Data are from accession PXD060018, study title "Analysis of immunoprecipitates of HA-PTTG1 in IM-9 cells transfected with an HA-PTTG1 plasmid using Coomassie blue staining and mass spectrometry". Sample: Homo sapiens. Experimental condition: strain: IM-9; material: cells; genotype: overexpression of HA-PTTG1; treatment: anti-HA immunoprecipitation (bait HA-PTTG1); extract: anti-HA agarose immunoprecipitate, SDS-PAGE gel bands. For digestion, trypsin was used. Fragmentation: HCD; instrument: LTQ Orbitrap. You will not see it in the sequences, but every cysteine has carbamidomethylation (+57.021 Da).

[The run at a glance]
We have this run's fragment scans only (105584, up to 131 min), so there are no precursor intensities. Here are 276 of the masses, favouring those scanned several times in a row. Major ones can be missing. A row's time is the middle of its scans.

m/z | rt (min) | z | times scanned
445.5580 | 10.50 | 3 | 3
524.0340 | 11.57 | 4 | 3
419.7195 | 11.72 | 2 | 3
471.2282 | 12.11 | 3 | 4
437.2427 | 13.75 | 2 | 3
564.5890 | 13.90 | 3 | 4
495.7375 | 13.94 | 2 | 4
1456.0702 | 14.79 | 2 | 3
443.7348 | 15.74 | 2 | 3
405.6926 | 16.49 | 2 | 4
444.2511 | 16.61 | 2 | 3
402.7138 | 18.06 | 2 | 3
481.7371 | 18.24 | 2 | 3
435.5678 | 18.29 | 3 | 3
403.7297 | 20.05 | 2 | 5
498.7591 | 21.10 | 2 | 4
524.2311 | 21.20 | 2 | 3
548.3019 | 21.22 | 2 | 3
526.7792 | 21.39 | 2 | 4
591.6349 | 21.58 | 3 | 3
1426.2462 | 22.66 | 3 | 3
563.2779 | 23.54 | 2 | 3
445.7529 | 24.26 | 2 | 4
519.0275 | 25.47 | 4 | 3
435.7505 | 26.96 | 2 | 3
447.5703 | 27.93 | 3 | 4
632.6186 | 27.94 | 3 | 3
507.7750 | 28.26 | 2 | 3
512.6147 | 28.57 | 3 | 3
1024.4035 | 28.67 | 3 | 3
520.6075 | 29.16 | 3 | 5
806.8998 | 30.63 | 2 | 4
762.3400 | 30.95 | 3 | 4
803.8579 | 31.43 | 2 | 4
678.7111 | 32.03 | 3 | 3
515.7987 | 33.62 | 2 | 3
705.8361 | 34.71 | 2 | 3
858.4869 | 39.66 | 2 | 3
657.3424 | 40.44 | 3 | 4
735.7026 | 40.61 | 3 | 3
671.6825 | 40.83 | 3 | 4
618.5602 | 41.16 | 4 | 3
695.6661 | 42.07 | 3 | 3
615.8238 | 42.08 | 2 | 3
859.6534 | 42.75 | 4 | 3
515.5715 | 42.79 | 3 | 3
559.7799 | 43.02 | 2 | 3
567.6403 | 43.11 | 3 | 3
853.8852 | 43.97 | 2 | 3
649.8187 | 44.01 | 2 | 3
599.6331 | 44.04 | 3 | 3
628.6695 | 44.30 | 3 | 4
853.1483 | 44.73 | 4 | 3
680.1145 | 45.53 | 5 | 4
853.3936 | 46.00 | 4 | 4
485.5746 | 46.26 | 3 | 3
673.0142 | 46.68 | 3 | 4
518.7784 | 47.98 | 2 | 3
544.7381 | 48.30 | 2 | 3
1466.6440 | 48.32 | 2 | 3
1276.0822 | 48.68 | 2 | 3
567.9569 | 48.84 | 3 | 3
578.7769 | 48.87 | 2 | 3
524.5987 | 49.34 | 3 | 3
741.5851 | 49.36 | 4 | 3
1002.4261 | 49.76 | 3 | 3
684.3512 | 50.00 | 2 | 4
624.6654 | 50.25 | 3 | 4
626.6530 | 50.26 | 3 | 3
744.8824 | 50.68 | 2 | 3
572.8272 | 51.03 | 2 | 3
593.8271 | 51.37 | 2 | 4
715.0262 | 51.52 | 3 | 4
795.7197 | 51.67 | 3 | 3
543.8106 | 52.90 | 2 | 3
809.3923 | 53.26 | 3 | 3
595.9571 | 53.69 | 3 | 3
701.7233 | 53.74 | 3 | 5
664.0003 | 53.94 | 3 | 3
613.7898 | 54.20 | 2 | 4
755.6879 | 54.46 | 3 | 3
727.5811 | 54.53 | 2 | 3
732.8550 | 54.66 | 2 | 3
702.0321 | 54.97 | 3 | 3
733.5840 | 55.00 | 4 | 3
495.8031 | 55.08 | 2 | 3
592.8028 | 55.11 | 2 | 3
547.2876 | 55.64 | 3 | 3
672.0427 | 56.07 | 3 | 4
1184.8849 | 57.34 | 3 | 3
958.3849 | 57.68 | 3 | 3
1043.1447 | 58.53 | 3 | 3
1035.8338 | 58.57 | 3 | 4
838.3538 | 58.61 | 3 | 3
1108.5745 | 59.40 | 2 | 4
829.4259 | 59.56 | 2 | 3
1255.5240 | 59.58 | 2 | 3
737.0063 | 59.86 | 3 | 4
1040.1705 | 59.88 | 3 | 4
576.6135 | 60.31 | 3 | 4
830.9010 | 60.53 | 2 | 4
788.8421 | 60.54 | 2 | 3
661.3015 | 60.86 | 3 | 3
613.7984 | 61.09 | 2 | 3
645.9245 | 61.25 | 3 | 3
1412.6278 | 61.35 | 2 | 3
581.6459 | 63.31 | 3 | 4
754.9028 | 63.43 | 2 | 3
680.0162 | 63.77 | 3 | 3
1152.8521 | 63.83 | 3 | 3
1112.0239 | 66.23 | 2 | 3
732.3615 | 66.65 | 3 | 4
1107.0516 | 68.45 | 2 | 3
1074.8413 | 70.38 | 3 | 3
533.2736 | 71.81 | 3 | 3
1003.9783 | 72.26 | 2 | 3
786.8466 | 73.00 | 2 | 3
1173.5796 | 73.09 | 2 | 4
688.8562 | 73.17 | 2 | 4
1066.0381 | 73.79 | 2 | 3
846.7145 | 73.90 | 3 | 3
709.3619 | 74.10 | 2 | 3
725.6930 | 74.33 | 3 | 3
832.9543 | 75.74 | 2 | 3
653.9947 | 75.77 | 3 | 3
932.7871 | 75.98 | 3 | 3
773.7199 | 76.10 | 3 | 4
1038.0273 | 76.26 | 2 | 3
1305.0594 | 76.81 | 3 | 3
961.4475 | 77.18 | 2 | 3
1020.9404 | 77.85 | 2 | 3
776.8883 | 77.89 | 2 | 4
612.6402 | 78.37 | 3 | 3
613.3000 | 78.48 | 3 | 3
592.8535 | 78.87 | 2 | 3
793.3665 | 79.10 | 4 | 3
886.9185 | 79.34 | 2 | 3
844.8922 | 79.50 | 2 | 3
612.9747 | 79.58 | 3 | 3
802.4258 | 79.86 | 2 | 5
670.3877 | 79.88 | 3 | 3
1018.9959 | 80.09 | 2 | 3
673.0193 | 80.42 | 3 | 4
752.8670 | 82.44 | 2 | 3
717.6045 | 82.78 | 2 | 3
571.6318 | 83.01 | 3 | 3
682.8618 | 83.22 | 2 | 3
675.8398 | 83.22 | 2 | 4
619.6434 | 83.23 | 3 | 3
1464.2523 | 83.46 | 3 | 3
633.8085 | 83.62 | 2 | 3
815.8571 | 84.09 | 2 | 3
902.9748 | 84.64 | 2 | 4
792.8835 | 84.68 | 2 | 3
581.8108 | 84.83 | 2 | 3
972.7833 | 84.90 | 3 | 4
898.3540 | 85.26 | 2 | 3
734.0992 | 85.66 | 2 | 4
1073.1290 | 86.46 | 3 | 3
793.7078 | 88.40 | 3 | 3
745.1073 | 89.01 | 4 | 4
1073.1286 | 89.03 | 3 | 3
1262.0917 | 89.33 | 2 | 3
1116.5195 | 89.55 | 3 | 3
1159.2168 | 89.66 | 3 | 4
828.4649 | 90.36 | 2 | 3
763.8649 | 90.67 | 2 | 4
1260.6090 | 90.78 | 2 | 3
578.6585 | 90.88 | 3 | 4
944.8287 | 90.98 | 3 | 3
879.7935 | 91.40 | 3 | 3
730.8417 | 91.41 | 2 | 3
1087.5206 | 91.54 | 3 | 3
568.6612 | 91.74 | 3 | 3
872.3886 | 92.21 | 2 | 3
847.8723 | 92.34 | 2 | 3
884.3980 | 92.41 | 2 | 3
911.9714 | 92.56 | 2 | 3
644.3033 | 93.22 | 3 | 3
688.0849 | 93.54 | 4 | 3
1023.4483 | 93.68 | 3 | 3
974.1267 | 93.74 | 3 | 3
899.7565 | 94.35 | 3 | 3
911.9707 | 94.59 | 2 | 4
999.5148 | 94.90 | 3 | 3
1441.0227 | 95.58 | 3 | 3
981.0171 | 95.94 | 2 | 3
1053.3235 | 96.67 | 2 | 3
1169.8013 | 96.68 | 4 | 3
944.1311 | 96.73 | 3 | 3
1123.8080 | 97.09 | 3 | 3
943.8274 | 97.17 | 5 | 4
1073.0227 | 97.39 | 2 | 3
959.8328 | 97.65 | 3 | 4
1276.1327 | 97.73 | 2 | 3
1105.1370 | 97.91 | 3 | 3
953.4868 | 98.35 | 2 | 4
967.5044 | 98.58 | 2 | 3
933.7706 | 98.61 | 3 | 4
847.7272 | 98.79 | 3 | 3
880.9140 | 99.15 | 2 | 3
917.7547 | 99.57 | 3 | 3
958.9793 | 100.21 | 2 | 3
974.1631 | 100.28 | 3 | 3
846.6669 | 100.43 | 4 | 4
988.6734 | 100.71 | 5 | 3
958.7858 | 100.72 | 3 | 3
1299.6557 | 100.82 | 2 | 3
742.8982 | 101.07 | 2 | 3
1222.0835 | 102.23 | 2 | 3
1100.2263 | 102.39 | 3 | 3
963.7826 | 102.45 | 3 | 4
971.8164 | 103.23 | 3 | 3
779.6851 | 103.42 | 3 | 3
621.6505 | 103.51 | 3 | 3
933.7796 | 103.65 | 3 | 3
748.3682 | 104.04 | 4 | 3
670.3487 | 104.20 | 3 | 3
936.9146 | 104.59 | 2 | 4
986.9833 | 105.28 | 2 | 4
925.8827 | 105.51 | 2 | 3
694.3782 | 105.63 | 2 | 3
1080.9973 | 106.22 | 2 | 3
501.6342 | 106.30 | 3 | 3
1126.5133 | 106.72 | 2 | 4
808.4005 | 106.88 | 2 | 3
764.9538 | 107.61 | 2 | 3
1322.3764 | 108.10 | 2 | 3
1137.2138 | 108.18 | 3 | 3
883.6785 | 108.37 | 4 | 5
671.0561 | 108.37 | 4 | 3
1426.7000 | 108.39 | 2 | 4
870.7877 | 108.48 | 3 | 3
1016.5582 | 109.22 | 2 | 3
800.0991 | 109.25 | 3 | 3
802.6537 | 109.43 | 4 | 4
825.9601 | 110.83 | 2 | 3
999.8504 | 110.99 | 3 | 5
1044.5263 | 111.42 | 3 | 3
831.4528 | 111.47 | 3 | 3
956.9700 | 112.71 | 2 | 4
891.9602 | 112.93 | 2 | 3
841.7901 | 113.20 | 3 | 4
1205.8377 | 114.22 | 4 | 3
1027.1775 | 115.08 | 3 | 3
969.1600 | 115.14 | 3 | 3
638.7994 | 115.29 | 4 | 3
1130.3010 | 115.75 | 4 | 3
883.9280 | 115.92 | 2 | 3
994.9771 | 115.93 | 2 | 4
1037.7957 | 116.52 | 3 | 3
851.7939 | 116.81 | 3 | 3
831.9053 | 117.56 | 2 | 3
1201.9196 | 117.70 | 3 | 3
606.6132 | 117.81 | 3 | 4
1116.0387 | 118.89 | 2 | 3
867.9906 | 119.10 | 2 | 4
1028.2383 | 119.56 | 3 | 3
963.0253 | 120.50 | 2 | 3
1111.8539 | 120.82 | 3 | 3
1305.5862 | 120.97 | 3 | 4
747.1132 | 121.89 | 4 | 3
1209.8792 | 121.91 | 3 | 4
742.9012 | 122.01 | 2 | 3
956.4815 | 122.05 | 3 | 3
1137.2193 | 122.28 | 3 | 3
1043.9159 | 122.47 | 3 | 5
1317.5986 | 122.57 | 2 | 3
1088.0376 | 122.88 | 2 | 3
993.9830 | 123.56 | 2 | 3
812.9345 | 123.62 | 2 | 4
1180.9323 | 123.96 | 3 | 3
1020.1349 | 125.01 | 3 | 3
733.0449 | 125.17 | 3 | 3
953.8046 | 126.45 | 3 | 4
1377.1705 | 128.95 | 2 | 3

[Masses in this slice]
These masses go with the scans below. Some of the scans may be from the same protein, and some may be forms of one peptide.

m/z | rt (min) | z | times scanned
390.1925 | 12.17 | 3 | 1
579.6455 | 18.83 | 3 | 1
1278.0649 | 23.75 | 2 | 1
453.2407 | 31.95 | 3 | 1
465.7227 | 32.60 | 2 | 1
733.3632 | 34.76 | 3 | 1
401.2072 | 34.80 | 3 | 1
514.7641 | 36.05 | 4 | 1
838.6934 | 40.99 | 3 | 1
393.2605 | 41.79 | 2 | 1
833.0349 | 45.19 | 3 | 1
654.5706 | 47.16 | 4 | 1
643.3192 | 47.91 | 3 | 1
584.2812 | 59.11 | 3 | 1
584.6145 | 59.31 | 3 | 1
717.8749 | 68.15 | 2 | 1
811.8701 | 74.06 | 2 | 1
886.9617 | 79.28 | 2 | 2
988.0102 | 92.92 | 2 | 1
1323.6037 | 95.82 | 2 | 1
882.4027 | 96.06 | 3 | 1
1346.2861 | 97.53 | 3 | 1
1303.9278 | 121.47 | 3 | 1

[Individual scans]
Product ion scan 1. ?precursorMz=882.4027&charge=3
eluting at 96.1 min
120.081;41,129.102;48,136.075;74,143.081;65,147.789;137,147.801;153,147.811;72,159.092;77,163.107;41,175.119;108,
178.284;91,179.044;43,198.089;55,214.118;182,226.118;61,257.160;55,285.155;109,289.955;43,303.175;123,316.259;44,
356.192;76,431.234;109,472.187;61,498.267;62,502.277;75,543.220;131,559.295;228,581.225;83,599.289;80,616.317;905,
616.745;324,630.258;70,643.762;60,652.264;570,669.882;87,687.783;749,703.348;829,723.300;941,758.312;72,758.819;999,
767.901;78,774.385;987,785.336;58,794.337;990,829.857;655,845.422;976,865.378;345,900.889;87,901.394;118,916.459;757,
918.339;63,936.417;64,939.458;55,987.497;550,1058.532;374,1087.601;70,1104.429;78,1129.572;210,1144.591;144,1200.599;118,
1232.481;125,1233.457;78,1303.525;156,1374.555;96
Fragment matches: 175.12 y1; 303.18 y2; 431.23 y3; 502.28 y4; 559.30 y5; 616.32 y6; 703.35 y7; 774.39 y8; 845.42 y9; 916.46 y10; 987.50 y11; 1058.53 y12; 1129.57 y13; 1200.60 y14; 226.12 b3; 472.19 b5; 543.22 b6; 630.26 b7; 758.31 b8; 918.34 b9; 1104.43 b10; 1232.48 b12; 1303.53 b13; 1374.56 b14; 599.29 y6-NH3; 143.08 internal AA; 214.12 internal AAA; 285.16 internal AAAA; 159.09 W immonium
Suggested sequence: GPADMASQCWGAAAAAAAAAAASGGAQQR
Certainty: highly likely
Runners-up: PGADMASQCWGAAAAAAAAAAASGGAQQR [less likely]
Two adjacent residues could be the other way round.
Protein: AT-rich interactive domain-containing protein 1A (ARID1A, O14497)

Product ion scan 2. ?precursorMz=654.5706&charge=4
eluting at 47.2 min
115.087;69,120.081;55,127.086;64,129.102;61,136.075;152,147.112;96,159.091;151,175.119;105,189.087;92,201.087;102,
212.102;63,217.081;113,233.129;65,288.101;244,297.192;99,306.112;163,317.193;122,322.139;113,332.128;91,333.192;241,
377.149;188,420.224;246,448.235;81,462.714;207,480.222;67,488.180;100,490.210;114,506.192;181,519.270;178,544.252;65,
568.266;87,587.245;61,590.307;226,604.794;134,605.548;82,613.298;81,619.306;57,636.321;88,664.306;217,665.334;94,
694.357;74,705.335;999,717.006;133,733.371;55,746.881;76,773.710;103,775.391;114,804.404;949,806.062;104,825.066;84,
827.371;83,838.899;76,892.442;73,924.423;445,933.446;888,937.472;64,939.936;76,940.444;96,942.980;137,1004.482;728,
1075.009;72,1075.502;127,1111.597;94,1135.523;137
Fragment matches: 175.12 y1; 664.31 y6; 827.37 y7; 924.42 y8; 462.71 y8²⁺; 544.25 y9²⁺; 838.90 y14²⁺; 939.94 y16²⁺; 1075.01 y19²⁺; 717.01 y19³⁺; 773.71 y21³⁺; 806.06 y22³⁺; 604.79 y22⁴⁺; 825.07 y23³⁺; 115.09 a2; 136.08 Y immonium; 940.44 y16²⁺ isotope; 1075.50 y19²⁺ isotope
Suggested sequence: AAGPGLGNVAMGPR(me)QHYPYGGPYDR
Certainty: less likely
Protein: AT-rich interactive domain-containing protein 1A (ARID1A, O14497), if the peptide is right

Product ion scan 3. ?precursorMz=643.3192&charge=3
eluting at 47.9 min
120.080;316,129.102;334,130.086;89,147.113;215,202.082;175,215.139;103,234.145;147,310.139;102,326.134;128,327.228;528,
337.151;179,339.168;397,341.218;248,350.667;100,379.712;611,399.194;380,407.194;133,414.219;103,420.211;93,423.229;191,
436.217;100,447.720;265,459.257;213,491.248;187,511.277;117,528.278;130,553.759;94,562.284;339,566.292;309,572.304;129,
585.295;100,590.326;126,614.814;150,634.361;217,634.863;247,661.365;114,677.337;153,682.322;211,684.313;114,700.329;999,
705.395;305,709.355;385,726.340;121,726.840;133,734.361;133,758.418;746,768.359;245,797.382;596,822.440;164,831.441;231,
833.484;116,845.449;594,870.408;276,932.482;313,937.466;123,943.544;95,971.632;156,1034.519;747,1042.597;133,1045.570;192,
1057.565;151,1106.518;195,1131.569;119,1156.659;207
Fragment matches: 147.11 y1; 234.15 y2; 420.21 y4; 491.25 y5; 562.28 y6; 709.36 y7; 822.44 y8; 937.47 y9; 1034.52 y10; 1131.57 y11; 566.29 y11²⁺; 614.81 y12²⁺; 585.30 b5; 700.33 b6; 350.67 b6²⁺; 797.38 b7; 399.19 b7²⁺; 447.72 b8²⁺; 1106.52 b10; 553.76 b10²⁺; 129.10 y1-H2O; 130.09 y1-NH3; 682.32 b6-H2O; 215.14 a2; 310.14 internal DPP; 407.19 internal DPPP; 423.23 internal PPDI; 120.08 F immonium
Suggested sequence: IERGEDPPPDIFAAADSK
Certainty: almost certain
Protein: AT-rich interactive domain-containing protein 1A (ARID1A, O14497)

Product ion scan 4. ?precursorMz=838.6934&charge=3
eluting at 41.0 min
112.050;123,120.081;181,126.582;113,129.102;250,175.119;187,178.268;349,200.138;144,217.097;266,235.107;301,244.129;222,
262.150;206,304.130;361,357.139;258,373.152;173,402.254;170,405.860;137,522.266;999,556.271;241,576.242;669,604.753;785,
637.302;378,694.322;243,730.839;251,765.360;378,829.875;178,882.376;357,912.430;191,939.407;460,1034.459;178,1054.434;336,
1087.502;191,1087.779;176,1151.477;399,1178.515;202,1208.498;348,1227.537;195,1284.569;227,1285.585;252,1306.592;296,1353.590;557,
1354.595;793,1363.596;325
Fragment matches: 175.12 y1; 262.15 y2; 522.27 y4; 694.32 y6; 882.38 y8; 939.41 y9; 1054.43 y10; 1151.48 y11; 576.24 y11²⁺; 1208.50 y12; 604.75 y12²⁺; 200.14 b2; 556.27 b6; 1034.46 b10; 1178.52 b12; 1363.60 b14; 357.14 internal PGSD; 120.08 F immonium
Suggested sequence: KAPGSDPFM(ox)SSGQGPN(deam)GGMGDPYSR
Certainty: highly likely
Runners-up: KAPGSDP(ox)FMSSGQGPN(deam)GGMGDPYSR [less likely]
Localization is not certain.
Protein: AT-rich interactive domain-containing protein 1A (ARID1A, O14497)

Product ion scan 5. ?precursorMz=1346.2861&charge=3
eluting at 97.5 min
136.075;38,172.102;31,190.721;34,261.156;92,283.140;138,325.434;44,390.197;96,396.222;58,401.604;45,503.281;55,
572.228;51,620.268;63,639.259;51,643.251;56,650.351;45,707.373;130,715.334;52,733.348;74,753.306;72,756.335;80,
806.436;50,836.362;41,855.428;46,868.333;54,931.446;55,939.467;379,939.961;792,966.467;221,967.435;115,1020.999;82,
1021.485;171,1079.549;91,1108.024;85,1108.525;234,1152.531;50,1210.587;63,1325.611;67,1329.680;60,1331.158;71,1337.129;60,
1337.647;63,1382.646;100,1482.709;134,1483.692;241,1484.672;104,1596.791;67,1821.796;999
Fragment matches: -
Suggested sequence: unassigned

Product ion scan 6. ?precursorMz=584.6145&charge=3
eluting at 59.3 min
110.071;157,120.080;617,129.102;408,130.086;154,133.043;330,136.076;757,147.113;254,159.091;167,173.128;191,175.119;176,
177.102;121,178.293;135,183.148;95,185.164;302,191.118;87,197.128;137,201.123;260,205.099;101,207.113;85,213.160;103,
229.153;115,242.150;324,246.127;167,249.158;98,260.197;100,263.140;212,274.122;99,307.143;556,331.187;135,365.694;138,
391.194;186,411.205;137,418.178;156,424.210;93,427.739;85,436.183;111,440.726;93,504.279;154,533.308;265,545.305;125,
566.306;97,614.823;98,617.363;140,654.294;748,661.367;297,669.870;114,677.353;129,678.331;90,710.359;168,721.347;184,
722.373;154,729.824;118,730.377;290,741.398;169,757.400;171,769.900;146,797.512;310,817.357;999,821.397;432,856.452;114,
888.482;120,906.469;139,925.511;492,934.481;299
Fragment matches: 147.11 y1; 307.14 y2; 436.18 y3; 654.29 y5; 817.36 y6; 533.31 b4; 661.37 b5; 331.19 b5²⁺; 821.40 b6; 411.21 b6²⁺; 934.48 b7; 129.10 y1-H2O; 130.09 y1-NH3; 418.18 y3-H2O; 120.08 b2-H2O²⁺; 242.15 internal IQ; 246.13 internal CL-CO; 274.12 internal CL; 133.04 C(cam) immonium; 136.08 Y immonium
Suggested sequence: KQYIQCLYAFECK at M+1
Certainty: almost certain
Protein: AT-rich interactive domain-containing protein 1A (ARID1A, O14497)

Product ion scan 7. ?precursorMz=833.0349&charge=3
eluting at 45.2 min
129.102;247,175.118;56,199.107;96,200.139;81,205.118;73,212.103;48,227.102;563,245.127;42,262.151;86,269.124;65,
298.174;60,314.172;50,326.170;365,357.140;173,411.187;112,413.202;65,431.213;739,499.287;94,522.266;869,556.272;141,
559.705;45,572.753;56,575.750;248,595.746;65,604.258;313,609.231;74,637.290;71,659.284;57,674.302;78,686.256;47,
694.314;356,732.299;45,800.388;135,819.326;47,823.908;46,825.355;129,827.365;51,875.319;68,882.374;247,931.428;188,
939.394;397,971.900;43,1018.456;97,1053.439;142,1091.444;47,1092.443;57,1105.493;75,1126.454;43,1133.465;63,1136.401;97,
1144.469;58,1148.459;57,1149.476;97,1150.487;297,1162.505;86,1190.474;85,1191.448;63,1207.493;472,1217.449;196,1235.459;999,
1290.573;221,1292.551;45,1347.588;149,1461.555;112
Relative to scan 4, this peptide measures about 16.98 Da lighter. Shared peaks include scan 4's b2, b6, y1, y2, y4, y6, y8 and y9.
Fragment matches: 175.12 y1; 262.15 y2; 522.27 y4; 637.29 y5; 694.31 y6; 825.36 y7; 882.37 y8; 939.39 y9; 1053.44 y10; 1150.49 y11; 575.75 y11²⁺; 1207.49 y12; 604.26 y12²⁺; 1149.48 y23²⁺; 200.14 b2; 556.27 b6; 800.39 b8; 931.43 b9; 1018.46 b10; 1105.49 b11; 1162.51 b12; 1290.57 b13; 1347.59 b14; 674.30 b14²⁺; 245.13 y2-NH3; 1133.47 y11-NH3; 1190.47 y12-NH3; 595.75 y12-NH3²⁺; 659.28 y13-H2O²⁺; 1092.44 y22-NH3²⁺; 572.75 b12-H2O²⁺; 827.37 precursor-NH3³⁺; 212.10 internal PN; 269.12 internal GPN; 357.14 internal PGSD
Suggested sequence: KAPGSDPFMSSGQGPNGGMGDPYSR
Certainty: almost certain
Protein: AT-rich interactive domain-containing protein 1A (ARID1A, O14497)

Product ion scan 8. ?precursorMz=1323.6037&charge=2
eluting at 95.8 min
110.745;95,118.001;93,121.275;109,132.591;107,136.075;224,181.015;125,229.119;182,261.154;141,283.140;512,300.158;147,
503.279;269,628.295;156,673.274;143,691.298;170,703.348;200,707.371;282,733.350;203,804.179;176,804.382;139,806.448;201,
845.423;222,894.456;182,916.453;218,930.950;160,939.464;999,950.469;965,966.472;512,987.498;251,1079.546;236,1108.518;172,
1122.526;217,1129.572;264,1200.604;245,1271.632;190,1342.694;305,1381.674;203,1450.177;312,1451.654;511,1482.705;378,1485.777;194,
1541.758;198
Fragment matches: 703.35 y7; 845.42 y9; 916.45 y10; 987.50 y11; 1129.57 y13; 1200.60 y14; 1271.63 y15; 1342.69 y16; 707.37 y17²⁺; 1541.76 y19
Suggested sequence: GPADMASQCWGAAAAAAAAAAASGGAQQR at M+1
Certainty: highly likely
Protein: AT-rich interactive domain-containing protein 1A (ARID1A, O14497)

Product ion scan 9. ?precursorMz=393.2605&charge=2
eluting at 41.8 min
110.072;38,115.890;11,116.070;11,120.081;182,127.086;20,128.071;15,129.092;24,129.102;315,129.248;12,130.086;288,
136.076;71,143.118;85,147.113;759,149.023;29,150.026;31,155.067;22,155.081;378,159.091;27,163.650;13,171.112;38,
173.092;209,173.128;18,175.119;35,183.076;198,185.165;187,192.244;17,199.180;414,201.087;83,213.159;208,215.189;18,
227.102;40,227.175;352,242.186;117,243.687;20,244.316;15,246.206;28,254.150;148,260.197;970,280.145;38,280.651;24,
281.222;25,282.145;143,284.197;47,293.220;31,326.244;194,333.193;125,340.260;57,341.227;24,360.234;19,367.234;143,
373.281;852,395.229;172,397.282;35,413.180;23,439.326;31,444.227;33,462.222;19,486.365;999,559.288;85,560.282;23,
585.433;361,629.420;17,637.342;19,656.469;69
Fragment matches: 147.11 y1; 260.20 y2; 373.28 y3; 486.37 y4; 243.69 y4²⁺; 585.43 y5; 293.22 y5²⁺; 656.47 y6; 201.09 b2; 129.10 y1-H2O; 130.09 y1-NH3; 242.19 y2-H2O; 183.08 b2-H2O; 282.15 b3-H2O; 395.23 b4-H2O; 173.09 a2; 143.12 internal AV-CO; 171.11 internal AV; 185.17 internal VL-CO; 199.18 internal LL-CO; 213.16 internal VL; 227.18 internal LL; 284.20 internal AVL; 326.24 internal VLL; 340.26 internal LLL; 397.28 internal AVLL; 439.33 internal VLLL
Suggested sequence: EAVLLLK
Certainty: highly likely
Protein: Large ribosomal subunit protein uL4 (RPL4, P36578)

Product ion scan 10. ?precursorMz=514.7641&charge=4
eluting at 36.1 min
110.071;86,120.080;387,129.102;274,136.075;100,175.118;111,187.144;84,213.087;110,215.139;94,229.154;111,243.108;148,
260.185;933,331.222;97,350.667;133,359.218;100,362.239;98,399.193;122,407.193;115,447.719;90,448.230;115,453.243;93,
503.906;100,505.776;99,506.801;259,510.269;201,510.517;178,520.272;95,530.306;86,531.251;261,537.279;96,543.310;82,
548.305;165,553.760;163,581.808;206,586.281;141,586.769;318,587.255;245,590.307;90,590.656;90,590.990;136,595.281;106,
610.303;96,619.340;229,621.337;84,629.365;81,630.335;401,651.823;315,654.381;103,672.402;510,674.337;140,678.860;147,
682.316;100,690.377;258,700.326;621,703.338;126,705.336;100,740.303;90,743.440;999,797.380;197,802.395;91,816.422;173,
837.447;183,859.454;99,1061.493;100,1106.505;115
Compared with scan 3, the neutral mass is about 128.09 Da heavier. The peaks in common include that scan's b6, b6²⁺, b7, b7²⁺, b8²⁺, b10 and b10²⁺. Shifted by that mass: scan 3's y2 to 362.24 (y3 here), y4 to 548.31 (y5 here), y5 to 619.34 (y6 here), y6 to 690.38 (y7 here), y7 to 837.45 (y8 here).
Fragment matches: 362.24 y3; 548.31 y5; 619.34 y6; 690.38 y7; 837.45 y8; 581.81 y11²⁺; 630.34 y12²⁺; 678.86 y13²⁺; 700.33 b6; 350.67 b6²⁺; 797.38 b7; 399.19 b7²⁺; 447.72 b8²⁺; 1106.51 b10; 553.76 b10²⁺; 610.30 b11²⁺; 129.10 y1-H2O; 682.32 b6-H2O; 215.14 a2; 407.19 internal DPPP; 120.08 F immonium
Suggested sequence: IERGEDPPPDIFAAADSKK
Certainty: almost certain
Protein: AT-rich interactive domain-containing protein 1A (ARID1A, O14497)

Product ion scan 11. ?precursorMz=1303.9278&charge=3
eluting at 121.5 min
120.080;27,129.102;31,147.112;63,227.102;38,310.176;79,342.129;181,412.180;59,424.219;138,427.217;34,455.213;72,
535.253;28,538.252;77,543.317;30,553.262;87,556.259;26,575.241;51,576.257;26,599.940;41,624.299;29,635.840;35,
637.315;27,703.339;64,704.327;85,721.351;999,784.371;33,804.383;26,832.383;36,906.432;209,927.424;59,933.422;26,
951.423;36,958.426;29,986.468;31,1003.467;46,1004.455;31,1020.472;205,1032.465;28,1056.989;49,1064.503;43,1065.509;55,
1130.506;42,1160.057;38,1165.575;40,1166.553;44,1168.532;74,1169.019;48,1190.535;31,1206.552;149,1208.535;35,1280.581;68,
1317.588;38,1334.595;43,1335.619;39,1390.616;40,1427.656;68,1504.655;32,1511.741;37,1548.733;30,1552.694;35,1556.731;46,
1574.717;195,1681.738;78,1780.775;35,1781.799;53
Fragment matches: 147.11 y1; 310.18 y2; 424.22 y3; 553.26 y4; 624.30 y5; 721.35 y6; 906.43 y8; 1020.47 y9; 1206.55 y10; 1334.60 y11; 1552.69 y12; 1681.74 y13; 1780.78 y14; 1168.53 y19²⁺; 543.32 b5; 804.38 b7; 951.42 b8; 1064.50 b9; 1165.58 b10; 1280.58 b11; 1427.66 b12; 1574.72 b13; 958.43 b16²⁺; 1065.51 b18²⁺; 129.10 y1-H2O; 535.25 y4-H2O; 703.34 y6-H2O; 704.33 y6-NH3; 832.38 y7-NH3; 1003.47 y9-NH3; 1317.59 y11-NH3; 227.10 b2-NH3; 933.42 b8-H2O; 1556.73 b13-H2O; 1056.99 b18-NH3²⁺; 342.13 internal PED; 412.18 internal PAEN; 455.21 internal PEDI; 556.26 internal PEDIT; 120.08 F immonium
Suggested sequence: DKVSLTCM(ox)ITDFFPEDITVEW(diox)QWNGQPAENYK
Certainty: highly likely

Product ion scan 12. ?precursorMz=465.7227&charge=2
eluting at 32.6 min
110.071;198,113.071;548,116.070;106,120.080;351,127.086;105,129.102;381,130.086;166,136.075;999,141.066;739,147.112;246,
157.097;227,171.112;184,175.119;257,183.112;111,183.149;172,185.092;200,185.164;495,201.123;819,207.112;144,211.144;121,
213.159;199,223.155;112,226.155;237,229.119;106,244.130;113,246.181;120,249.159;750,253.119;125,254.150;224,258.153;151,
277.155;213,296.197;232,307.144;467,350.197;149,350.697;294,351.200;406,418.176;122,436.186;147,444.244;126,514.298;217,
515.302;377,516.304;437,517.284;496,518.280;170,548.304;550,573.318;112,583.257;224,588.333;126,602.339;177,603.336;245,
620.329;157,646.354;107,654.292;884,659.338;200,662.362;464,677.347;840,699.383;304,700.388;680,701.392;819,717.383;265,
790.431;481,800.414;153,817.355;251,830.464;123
Fragment matches: 147.11 y1; 307.14 y2; 436.19 y3; 583.26 y4; 654.29 y5; 817.36 y6; 277.16 b2; 129.10 y1-H2O; 130.09 y1-NH3; 418.18 y3-H2O; 249.16 a2; 120.08 F immonium; 136.08 Y immonium
Suggested sequence: LYAFECK
Certainty: almost certain
Protein: AT-rich interactive domain-containing protein 1A (ARID1A, O14497)

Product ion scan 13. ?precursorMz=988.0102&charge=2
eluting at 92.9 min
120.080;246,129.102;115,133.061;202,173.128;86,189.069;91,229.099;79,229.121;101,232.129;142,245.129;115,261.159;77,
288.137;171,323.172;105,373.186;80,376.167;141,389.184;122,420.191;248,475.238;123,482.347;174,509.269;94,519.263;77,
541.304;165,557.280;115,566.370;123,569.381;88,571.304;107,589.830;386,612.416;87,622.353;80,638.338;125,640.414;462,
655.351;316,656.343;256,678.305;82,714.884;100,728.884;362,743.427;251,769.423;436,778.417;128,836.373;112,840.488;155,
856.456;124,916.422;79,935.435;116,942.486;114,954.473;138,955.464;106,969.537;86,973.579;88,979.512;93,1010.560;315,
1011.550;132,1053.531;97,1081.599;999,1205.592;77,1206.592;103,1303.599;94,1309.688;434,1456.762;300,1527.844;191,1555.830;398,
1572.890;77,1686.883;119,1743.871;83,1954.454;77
Fragment matches: 133.06 y1; 232.13 y2; 420.19 y4; 519.26 y5; 482.35 b4; 569.38 b5; 640.41 b6; 1010.56 b10; 1081.60 b11; 541.30 b11²⁺; 589.83 b12²⁺; 1309.69 b13; 655.35 b13²⁺; 1456.76 b14; 728.88 b14²⁺; 1555.83 b15; 778.42 b15²⁺; 1686.88 b16; 1743.87 b17; 769.42 b15-H2O²⁺; 612.42 a6; 1527.84 a15; 189.07 internal MG; 229.10 internal PM; 288.14 internal VMG; 376.17 internal PMF; 475.24 internal PMFV; 120.08 F immonium
Suggested sequence: RVIISAPSADAPMFVMGVN
Certainty: almost certain
Protein: Glyceraldehyde-3-phosphate dehydrogenase (GAPDH, P04406)

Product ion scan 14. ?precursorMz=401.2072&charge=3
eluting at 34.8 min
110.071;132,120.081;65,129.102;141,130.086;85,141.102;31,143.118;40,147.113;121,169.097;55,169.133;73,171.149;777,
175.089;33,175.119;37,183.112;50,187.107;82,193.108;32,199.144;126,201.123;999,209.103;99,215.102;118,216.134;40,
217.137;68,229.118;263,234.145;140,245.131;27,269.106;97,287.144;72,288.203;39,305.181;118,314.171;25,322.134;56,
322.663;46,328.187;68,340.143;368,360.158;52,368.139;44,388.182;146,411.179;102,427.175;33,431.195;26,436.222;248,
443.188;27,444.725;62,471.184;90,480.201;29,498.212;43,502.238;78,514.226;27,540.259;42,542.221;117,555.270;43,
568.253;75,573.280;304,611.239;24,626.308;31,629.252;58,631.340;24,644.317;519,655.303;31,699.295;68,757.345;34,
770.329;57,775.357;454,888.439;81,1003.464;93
Fragment matches: 147.11 y1; 234.15 y2; 305.18 y3; 436.22 y4; 573.28 y5; 287.14 y5²⁺; 644.32 y6; 322.66 y6²⁺; 775.36 y7; 388.18 y7²⁺; 888.44 y8; 444.73 y8²⁺; 1003.46 y9; 502.24 y9²⁺; 199.14 b2; 314.17 b3; 129.10 y1-H2O; 130.09 y1-NH3; 216.13 y2-H2O; 555.27 y5-H2O; 626.31 y6-H2O; 757.35 y7-H2O; 171.15 a2; 187.11 internal VD-CO; 201.12 internal DL-CO; 209.10 internal AH; 215.10 internal VD; 217.14 internal LM-CO; 229.12 internal DL; 245.13 internal LM; 269.11 internal HM; 328.19 internal VDL; 340.14 internal MAH; 360.16 internal DLM; 411.18 internal AHMA; 427.18 internal HMAS; 431.20 internal DLMA; 471.18 internal MAHM; 110.07 H immonium
Suggested sequence: VVDLMAHMASK
Certainty: almost certain
Protein: Glyceraldehyde-3-phosphate dehydrogenase (GAPDH, P04406)

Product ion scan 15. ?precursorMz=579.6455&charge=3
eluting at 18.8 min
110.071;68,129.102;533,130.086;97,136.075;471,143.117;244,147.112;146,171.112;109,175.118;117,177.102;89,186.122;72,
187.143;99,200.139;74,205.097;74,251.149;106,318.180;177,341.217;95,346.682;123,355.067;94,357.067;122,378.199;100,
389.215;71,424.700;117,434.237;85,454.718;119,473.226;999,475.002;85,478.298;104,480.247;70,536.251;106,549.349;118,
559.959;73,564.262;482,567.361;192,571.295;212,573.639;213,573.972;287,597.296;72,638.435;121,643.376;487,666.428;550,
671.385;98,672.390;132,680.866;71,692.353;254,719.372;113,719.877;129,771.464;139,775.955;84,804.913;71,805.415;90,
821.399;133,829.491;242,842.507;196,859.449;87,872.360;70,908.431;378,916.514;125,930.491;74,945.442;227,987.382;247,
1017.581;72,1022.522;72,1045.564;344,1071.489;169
Fragment matches: 147.11 y1; 378.20 y4; 564.26 y6; 692.35 y7; 346.68 y7²⁺; 821.40 y8; 908.43 y9; 454.72 y9²⁺; 1071.49 y10; 536.25 y10²⁺; 567.36 b5; 666.43 b6; 829.49 b7; 916.51 b8; 1045.56 b9; 129.10 y1-H2O; 130.09 y1-NH3; 186.12 y2-H2O; 175.12 b3-H2O²⁺; 549.35 b5-H2O; 638.44 a6; 573.64 precursor-H2O³⁺; 573.97 precursor-NH3³⁺; 136.08 Y immonium
Suggested sequence: RPLISVYSEKGESSGK
Certainty: almost certain
Protein: Large ribosomal subunit protein uL4 (RPL4, P36578)

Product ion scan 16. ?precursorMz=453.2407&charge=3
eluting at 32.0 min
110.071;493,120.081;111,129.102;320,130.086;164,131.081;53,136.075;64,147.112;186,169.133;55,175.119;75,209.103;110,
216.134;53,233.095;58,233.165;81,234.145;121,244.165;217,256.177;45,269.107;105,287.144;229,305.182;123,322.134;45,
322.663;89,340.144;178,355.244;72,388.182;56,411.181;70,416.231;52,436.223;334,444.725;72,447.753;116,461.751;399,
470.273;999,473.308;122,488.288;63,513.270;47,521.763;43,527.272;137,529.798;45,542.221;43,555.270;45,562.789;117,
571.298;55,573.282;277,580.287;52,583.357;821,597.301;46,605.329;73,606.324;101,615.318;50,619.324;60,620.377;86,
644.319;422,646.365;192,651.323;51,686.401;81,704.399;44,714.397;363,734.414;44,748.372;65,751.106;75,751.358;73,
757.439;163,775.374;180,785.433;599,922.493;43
Against scan 14, the neutral mass is about 156.10 Da heavier. The peaks in common include that scan's y3, y4, y5, y5²⁺, y6, y6²⁺, y7²⁺ and y8²⁺. Moved by the same mass: that scan's b2 to 355.24 (b3 here), b3 to 470.27 (b4 here).
Fragment matches: 147.11 y1; 234.15 y2; 305.18 y3; 436.22 y4; 573.28 y5; 287.14 y5²⁺; 644.32 y6; 322.66 y6²⁺; 388.18 y7²⁺; 444.73 y8²⁺; 256.18 b2; 355.24 b3; 470.27 b4; 583.36 b5; 714.40 b6; 785.43 b7; 922.49 b8; 461.75 b8²⁺; 527.27 b9²⁺; 562.79 b10²⁺; 129.10 y1-H2O; 130.09 y1-NH3; 216.13 y2-H2O; 555.27 y5-H2O; 120.08 b2-NH3²⁺; 597.30 b11-H2O²⁺; 686.40 a6; 757.44 a7; 209.10 internal AH; 269.11 internal HM; 340.14 internal MAH; 411.18 internal AHMA; 110.07 H immonium
Suggested sequence: RVVDLMAHMASK
Certainty: almost certain
Protein: Glyceraldehyde-3-phosphate dehydrogenase (GAPDH, P04406)

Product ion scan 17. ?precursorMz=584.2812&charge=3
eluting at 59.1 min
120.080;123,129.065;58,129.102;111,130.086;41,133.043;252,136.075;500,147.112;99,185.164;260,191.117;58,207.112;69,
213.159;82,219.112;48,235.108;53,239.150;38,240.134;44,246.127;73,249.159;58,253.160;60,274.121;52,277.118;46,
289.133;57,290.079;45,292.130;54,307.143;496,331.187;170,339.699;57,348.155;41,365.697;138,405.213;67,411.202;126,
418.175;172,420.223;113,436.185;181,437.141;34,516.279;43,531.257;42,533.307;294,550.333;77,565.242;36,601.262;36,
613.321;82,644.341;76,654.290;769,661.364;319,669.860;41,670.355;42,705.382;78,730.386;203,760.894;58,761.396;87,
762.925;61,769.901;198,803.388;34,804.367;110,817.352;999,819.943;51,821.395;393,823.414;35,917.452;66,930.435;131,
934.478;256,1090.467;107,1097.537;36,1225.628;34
Compared with scan 12, this peptide measures about 820.39 Da heavier. Shared peaks include scan 12's y1, y2, y3, y5 and y6. Shifted by that mass: that scan's b2 to 1097.54 (b8 here).
Fragment matches: 147.11 y1; 307.14 y2; 436.19 y3; 292.13 y4²⁺; 654.29 y5; 817.35 y6; 930.44 y7; 1090.47 y8; 420.22 b3; 533.31 b4; 661.36 b5; 331.19 b5²⁺; 821.40 b6; 411.20 b6²⁺; 934.48 b7; 1097.54 b8; 129.10 y1-H2O; 130.09 y1-NH3; 289.13 y2-H2O; 418.18 y3-H2O; 565.24 y4-H2O; 239.15 b2-H2O; 240.13 b2-NH3; 120.08 b2-H2O²⁺; 516.28 b4-NH3; 644.34 b5-NH3; 803.39 b6-H2O; 804.37 b6-NH3; 917.45 b7-NH3; 191.12 internal AF-CO; 207.11 internal YA-CO; 219.11 internal AF; 235.11 internal YA; 246.13 internal CL-CO; 274.12 internal CL; 277.12 internal FE; 290.08 internal EC; 348.16 internal AFE; 405.21 internal QYI; 133.04 C(cam) immonium; 136.08 Y immonium
Suggested sequence: KQYIQCLYAFECK
Certainty: almost certain
Protein: AT-rich interactive domain-containing protein 1A (ARID1A, O14497)

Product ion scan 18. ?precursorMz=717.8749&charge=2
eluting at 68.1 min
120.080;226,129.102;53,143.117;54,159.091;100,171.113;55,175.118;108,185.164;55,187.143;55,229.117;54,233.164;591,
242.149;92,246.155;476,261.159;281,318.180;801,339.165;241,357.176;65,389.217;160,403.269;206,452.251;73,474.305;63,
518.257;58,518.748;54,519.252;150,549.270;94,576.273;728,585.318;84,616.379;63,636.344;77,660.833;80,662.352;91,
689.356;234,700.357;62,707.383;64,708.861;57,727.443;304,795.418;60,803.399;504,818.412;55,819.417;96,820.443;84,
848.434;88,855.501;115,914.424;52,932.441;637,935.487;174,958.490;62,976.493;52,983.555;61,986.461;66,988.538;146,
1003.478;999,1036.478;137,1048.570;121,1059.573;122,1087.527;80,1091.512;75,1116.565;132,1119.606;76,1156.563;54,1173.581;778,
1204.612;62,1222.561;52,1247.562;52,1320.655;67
Fragment matches: -
Suggested sequence: none found

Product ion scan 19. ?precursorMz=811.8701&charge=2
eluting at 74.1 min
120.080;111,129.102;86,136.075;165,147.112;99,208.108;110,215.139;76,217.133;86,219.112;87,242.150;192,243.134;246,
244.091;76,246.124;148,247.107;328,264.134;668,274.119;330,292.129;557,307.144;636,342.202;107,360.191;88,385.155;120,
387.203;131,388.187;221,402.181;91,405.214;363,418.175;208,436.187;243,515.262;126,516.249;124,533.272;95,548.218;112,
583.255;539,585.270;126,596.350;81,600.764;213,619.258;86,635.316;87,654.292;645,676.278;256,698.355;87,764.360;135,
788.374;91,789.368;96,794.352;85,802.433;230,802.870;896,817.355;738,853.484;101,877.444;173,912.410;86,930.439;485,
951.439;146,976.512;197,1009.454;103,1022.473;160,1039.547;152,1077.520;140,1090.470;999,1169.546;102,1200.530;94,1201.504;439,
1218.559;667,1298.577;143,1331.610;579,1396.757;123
Against scan 17, this peptide measures about 128.10 Da lighter. Recurring here: scan 17's y1, y2, y3, y5, y6, y7 and y8. Shifted by that mass: that scan's b3 to 292.13 (b2 here), b4 to 405.21 (b3 here), b5 to 533.27 (b4 here).
Fragment matches: 147.11 y1; 307.14 y2; 436.19 y3; 583.26 y4; 654.29 y5; 817.36 y6; 930.44 y7; 1090.47 y8; 1331.61 y10; 292.13 b2; 405.21 b3; 533.27 b4; 129.10 y1-H2O; 418.18 y3-H2O; 1201.50 y9-NH3; 600.76 y9-H2O²⁺; 274.12 b2-H2O; 387.20 b3-H2O; 388.19 b3-NH3; 515.26 b4-H2O; 516.25 b4-NH3; 676.28 b5-NH3; 788.37 b6-H2O; 951.44 b7-H2O; 1022.47 b8-H2O; 1169.55 b9-H2O; 1298.58 b10-H2O; 264.13 a2; 802.87 precursor-H2O²⁺; 219.11 internal AF; 242.15 internal IQ; 402.18 internal IQC; 120.08 F immonium; 136.08 Y immonium
Suggested sequence: QYIQCLYAFECK
Certainty: almost certain
Protein: AT-rich interactive domain-containing protein 1A (ARID1A, O14497)

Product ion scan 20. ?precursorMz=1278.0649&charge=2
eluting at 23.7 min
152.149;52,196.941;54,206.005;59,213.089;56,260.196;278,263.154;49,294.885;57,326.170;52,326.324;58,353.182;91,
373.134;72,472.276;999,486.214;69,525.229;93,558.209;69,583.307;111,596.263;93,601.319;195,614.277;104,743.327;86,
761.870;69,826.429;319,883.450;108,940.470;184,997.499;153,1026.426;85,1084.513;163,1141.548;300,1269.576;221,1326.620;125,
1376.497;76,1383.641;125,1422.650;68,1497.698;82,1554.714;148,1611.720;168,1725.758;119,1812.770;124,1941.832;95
Fragment matches: 260.20 y2; 472.28 y4; 601.32 y5; 826.43 y8; 883.45 y9; 940.47 y10; 997.50 y11; 1084.51 y12; 1141.55 y13; 1326.62 y16; 1383.64 y17; 1497.70 y19; 1554.71 y20; 1611.72 y21; 1725.76 y22; 1941.83 y24; 486.21 b4; 614.28 b6; 743.33 b7; 583.31 y5-H2O; 1422.65 y18-H2O; 353.18 b3-H2O; 525.23 b5-H2O; 596.26 b6-H2O; 1269.58 precursor-NH3²⁺; 326.17 internal PDL; 373.13 internal DGAE
Suggested sequence: ELQDGAESNGGGGGGGAGSGGGPGAEPDLK
Certainty: almost certain
Protein: AT-rich interactive domain-containing protein 1A (ARID1A, O14497)

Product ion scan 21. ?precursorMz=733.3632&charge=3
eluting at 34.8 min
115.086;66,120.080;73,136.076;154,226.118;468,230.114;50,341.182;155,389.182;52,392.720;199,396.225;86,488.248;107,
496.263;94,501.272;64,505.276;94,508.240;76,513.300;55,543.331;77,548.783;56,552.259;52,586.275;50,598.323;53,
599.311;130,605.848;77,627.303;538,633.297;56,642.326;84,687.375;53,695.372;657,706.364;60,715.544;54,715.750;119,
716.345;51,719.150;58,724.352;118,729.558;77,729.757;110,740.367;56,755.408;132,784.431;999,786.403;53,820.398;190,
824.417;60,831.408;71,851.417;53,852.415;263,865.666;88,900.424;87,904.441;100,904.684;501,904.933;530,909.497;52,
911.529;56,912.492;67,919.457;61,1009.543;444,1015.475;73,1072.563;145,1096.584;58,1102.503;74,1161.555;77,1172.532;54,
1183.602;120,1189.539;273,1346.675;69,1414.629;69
Fragment matches: 543.33 y5; 687.38 y7; 784.43 y8; 392.72 y8²⁺; 912.49 y9; 1009.54 y10; 505.28 y10²⁺; 1096.58 y11; 548.78 y11²⁺; 1183.60 y12; 1346.68 y13; 786.40 y15²⁺; 496.26 b4; 627.30 b5; 724.35 b6; 852.42 b7; 1015.48 b8; 508.24 b8²⁺; 1102.50 b9; 1189.54 b10; 1414.63 b12; 1172.53 b10-NH3; 586.28 b10-H2O²⁺; 599.31 a5; 824.42 a7; 1161.56 a10; 226.12 internal PQ; 389.18 internal PQY; 136.08 Y immonium
Suggested sequence: RNPQMPQYSSPQPGSALSPR
Certainty: almost certain
Protein: AT-rich interactive domain-containing protein 1A (ARID1A, O14497)

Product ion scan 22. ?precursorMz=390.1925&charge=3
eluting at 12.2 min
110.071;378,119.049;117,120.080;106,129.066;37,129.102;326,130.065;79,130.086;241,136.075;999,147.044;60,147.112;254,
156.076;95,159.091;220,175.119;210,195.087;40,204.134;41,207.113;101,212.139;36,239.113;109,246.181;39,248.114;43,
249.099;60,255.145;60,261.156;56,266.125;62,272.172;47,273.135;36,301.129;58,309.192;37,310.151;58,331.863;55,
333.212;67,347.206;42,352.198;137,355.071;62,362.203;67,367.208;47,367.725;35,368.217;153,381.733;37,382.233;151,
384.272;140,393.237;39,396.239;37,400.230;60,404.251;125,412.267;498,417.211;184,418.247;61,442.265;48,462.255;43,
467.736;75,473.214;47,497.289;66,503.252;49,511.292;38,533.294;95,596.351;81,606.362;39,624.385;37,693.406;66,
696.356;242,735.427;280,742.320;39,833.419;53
Fragment matches: 147.11 y1; 246.18 y2; 333.21 y3; 462.26 y4; 533.29 y5; 696.36 y6; 833.42 y7; 417.21 y7²⁺; 467.74 y8²⁺; 503.25 y9²⁺; 473.21 b4; 129.10 y1-H2O; 130.09 y1-NH3; 207.11 a2; 310.15 internal ATH; 110.07 H immonium; 136.08 Y immonium
Suggested sequence: YATHYAESVK
Certainty: almost certain

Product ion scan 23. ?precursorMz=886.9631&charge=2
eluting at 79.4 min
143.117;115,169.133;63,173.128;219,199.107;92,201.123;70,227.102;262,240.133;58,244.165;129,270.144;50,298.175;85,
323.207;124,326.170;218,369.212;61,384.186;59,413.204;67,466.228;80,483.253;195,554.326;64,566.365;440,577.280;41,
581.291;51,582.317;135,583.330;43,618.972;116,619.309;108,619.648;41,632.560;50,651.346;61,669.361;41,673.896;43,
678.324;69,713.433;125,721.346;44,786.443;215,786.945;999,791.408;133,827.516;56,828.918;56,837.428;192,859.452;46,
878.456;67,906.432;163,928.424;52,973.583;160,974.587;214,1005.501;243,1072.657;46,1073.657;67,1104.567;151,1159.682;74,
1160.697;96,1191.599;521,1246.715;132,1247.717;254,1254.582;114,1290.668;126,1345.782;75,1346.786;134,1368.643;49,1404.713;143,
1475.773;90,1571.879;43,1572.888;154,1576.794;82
Fragment matches: 577.28 y4; 678.32 y5; 791.41 y6; 906.43 y7; 1005.50 y8; 1104.57 y9; 1191.60 y10; 1290.67 y11; 1404.71 y12; 1576.79 y14; 837.43 y15²⁺; 298.18 b3; 369.21 b4; 483.25 b5; 582.32 b6; 669.36 b7; 828.92 y15-NH3²⁺; 466.23 b5-NH3; 651.35 b7-H2O; 169.13 a2; 554.33 a6; 878.46 precursor-NH3²⁺; 270.14 internal PTA; 384.19 internal PTAN
Suggested sequence: VPTANVSVVDLTCRLE
Certainty: almost certain
Protein: Glyceraldehyde-3-phosphate dehydrogenase (GAPDH, P04406)

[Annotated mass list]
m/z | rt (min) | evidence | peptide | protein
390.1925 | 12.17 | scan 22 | YATHYAESVK | -
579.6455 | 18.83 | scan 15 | RPLISVYSEKGESSGK | RPL4
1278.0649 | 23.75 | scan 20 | ELQDGAESNGGGGGGGAGSGGGPGAEPDLK | ARID1A
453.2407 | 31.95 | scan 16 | RVVDLMAHMASK | GAPDH
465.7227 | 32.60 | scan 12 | LYAFECK | ARID1A
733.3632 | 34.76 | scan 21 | RNPQMPQYSSPQPGSALSPR | ARID1A
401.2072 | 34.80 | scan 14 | VVDLMAHMASK | GAPDH
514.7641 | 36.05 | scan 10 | IERGEDPPPDIFAAADSKK | ARID1A
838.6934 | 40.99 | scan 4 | KAPGSDPFM(ox)SSGQGPN(deam)GGMGDPYSR (site uncertain) | ARID1A
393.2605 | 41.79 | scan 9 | EAVLLLK | RPL4
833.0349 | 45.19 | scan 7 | KAPGSDPFMSSGQGPNGGMGDPYSR | ARID1A
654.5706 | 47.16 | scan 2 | AAGPGLGNVAMGPR(me)QHYPYGGPYDR (only a guess) | ARID1A, if the peptide is right
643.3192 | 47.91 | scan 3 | IERGEDPPPDIFAAADSK | ARID1A
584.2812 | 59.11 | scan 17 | KQYIQCLYAFECK | ARID1A
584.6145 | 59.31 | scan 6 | KQYIQCLYAFECK at M+1 | ARID1A
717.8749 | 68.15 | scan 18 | unknown | -
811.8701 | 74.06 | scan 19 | QYIQCLYAFECK | ARID1A
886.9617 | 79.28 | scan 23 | VPTANVSVVDLTCRLE | GAPDH
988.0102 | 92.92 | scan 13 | RVIISAPSADAPMFVMGVN | GAPDH
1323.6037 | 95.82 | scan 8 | GPADMASQCWGAAAAAAAAAAASGGAQQR at M+1 | ARID1A
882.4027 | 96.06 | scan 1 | GPADMASQCWGAAAAAAAAAAASGGAQQR | ARID1A
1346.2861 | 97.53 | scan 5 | unknown | -
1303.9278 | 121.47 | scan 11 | DKVSLTCM(ox)ITDFFPEDITVEW(diox)QWNGQPAENYK | -

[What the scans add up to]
- Scans 1, 3, 4, 6, 7, 8, 10, 12, 17, 19, 20 and 21: 9 peptides of AT-rich interactive domain-containing protein 1A (ARID1A, O14497). These scans cover residues 72-101, 328-356, 755-774, 1094-1125 and 1238-1262 of its 2285 residues. Scan 2 may belong here too.
- Scans 9 and 15: 2 peptides of Large ribosomal subunit protein uL4 (RPL4, P36578). These scans cover residues 5-20 and 166-172 of its 427 residues.
- Scans 13, 14, 16 and 23: 4 peptides of Glyceraldehyde-3-phosphate dehydrogenase (GAPDH, P04406). These scans cover residues 118-136, 235-250 and 323-334 of its 335 residues.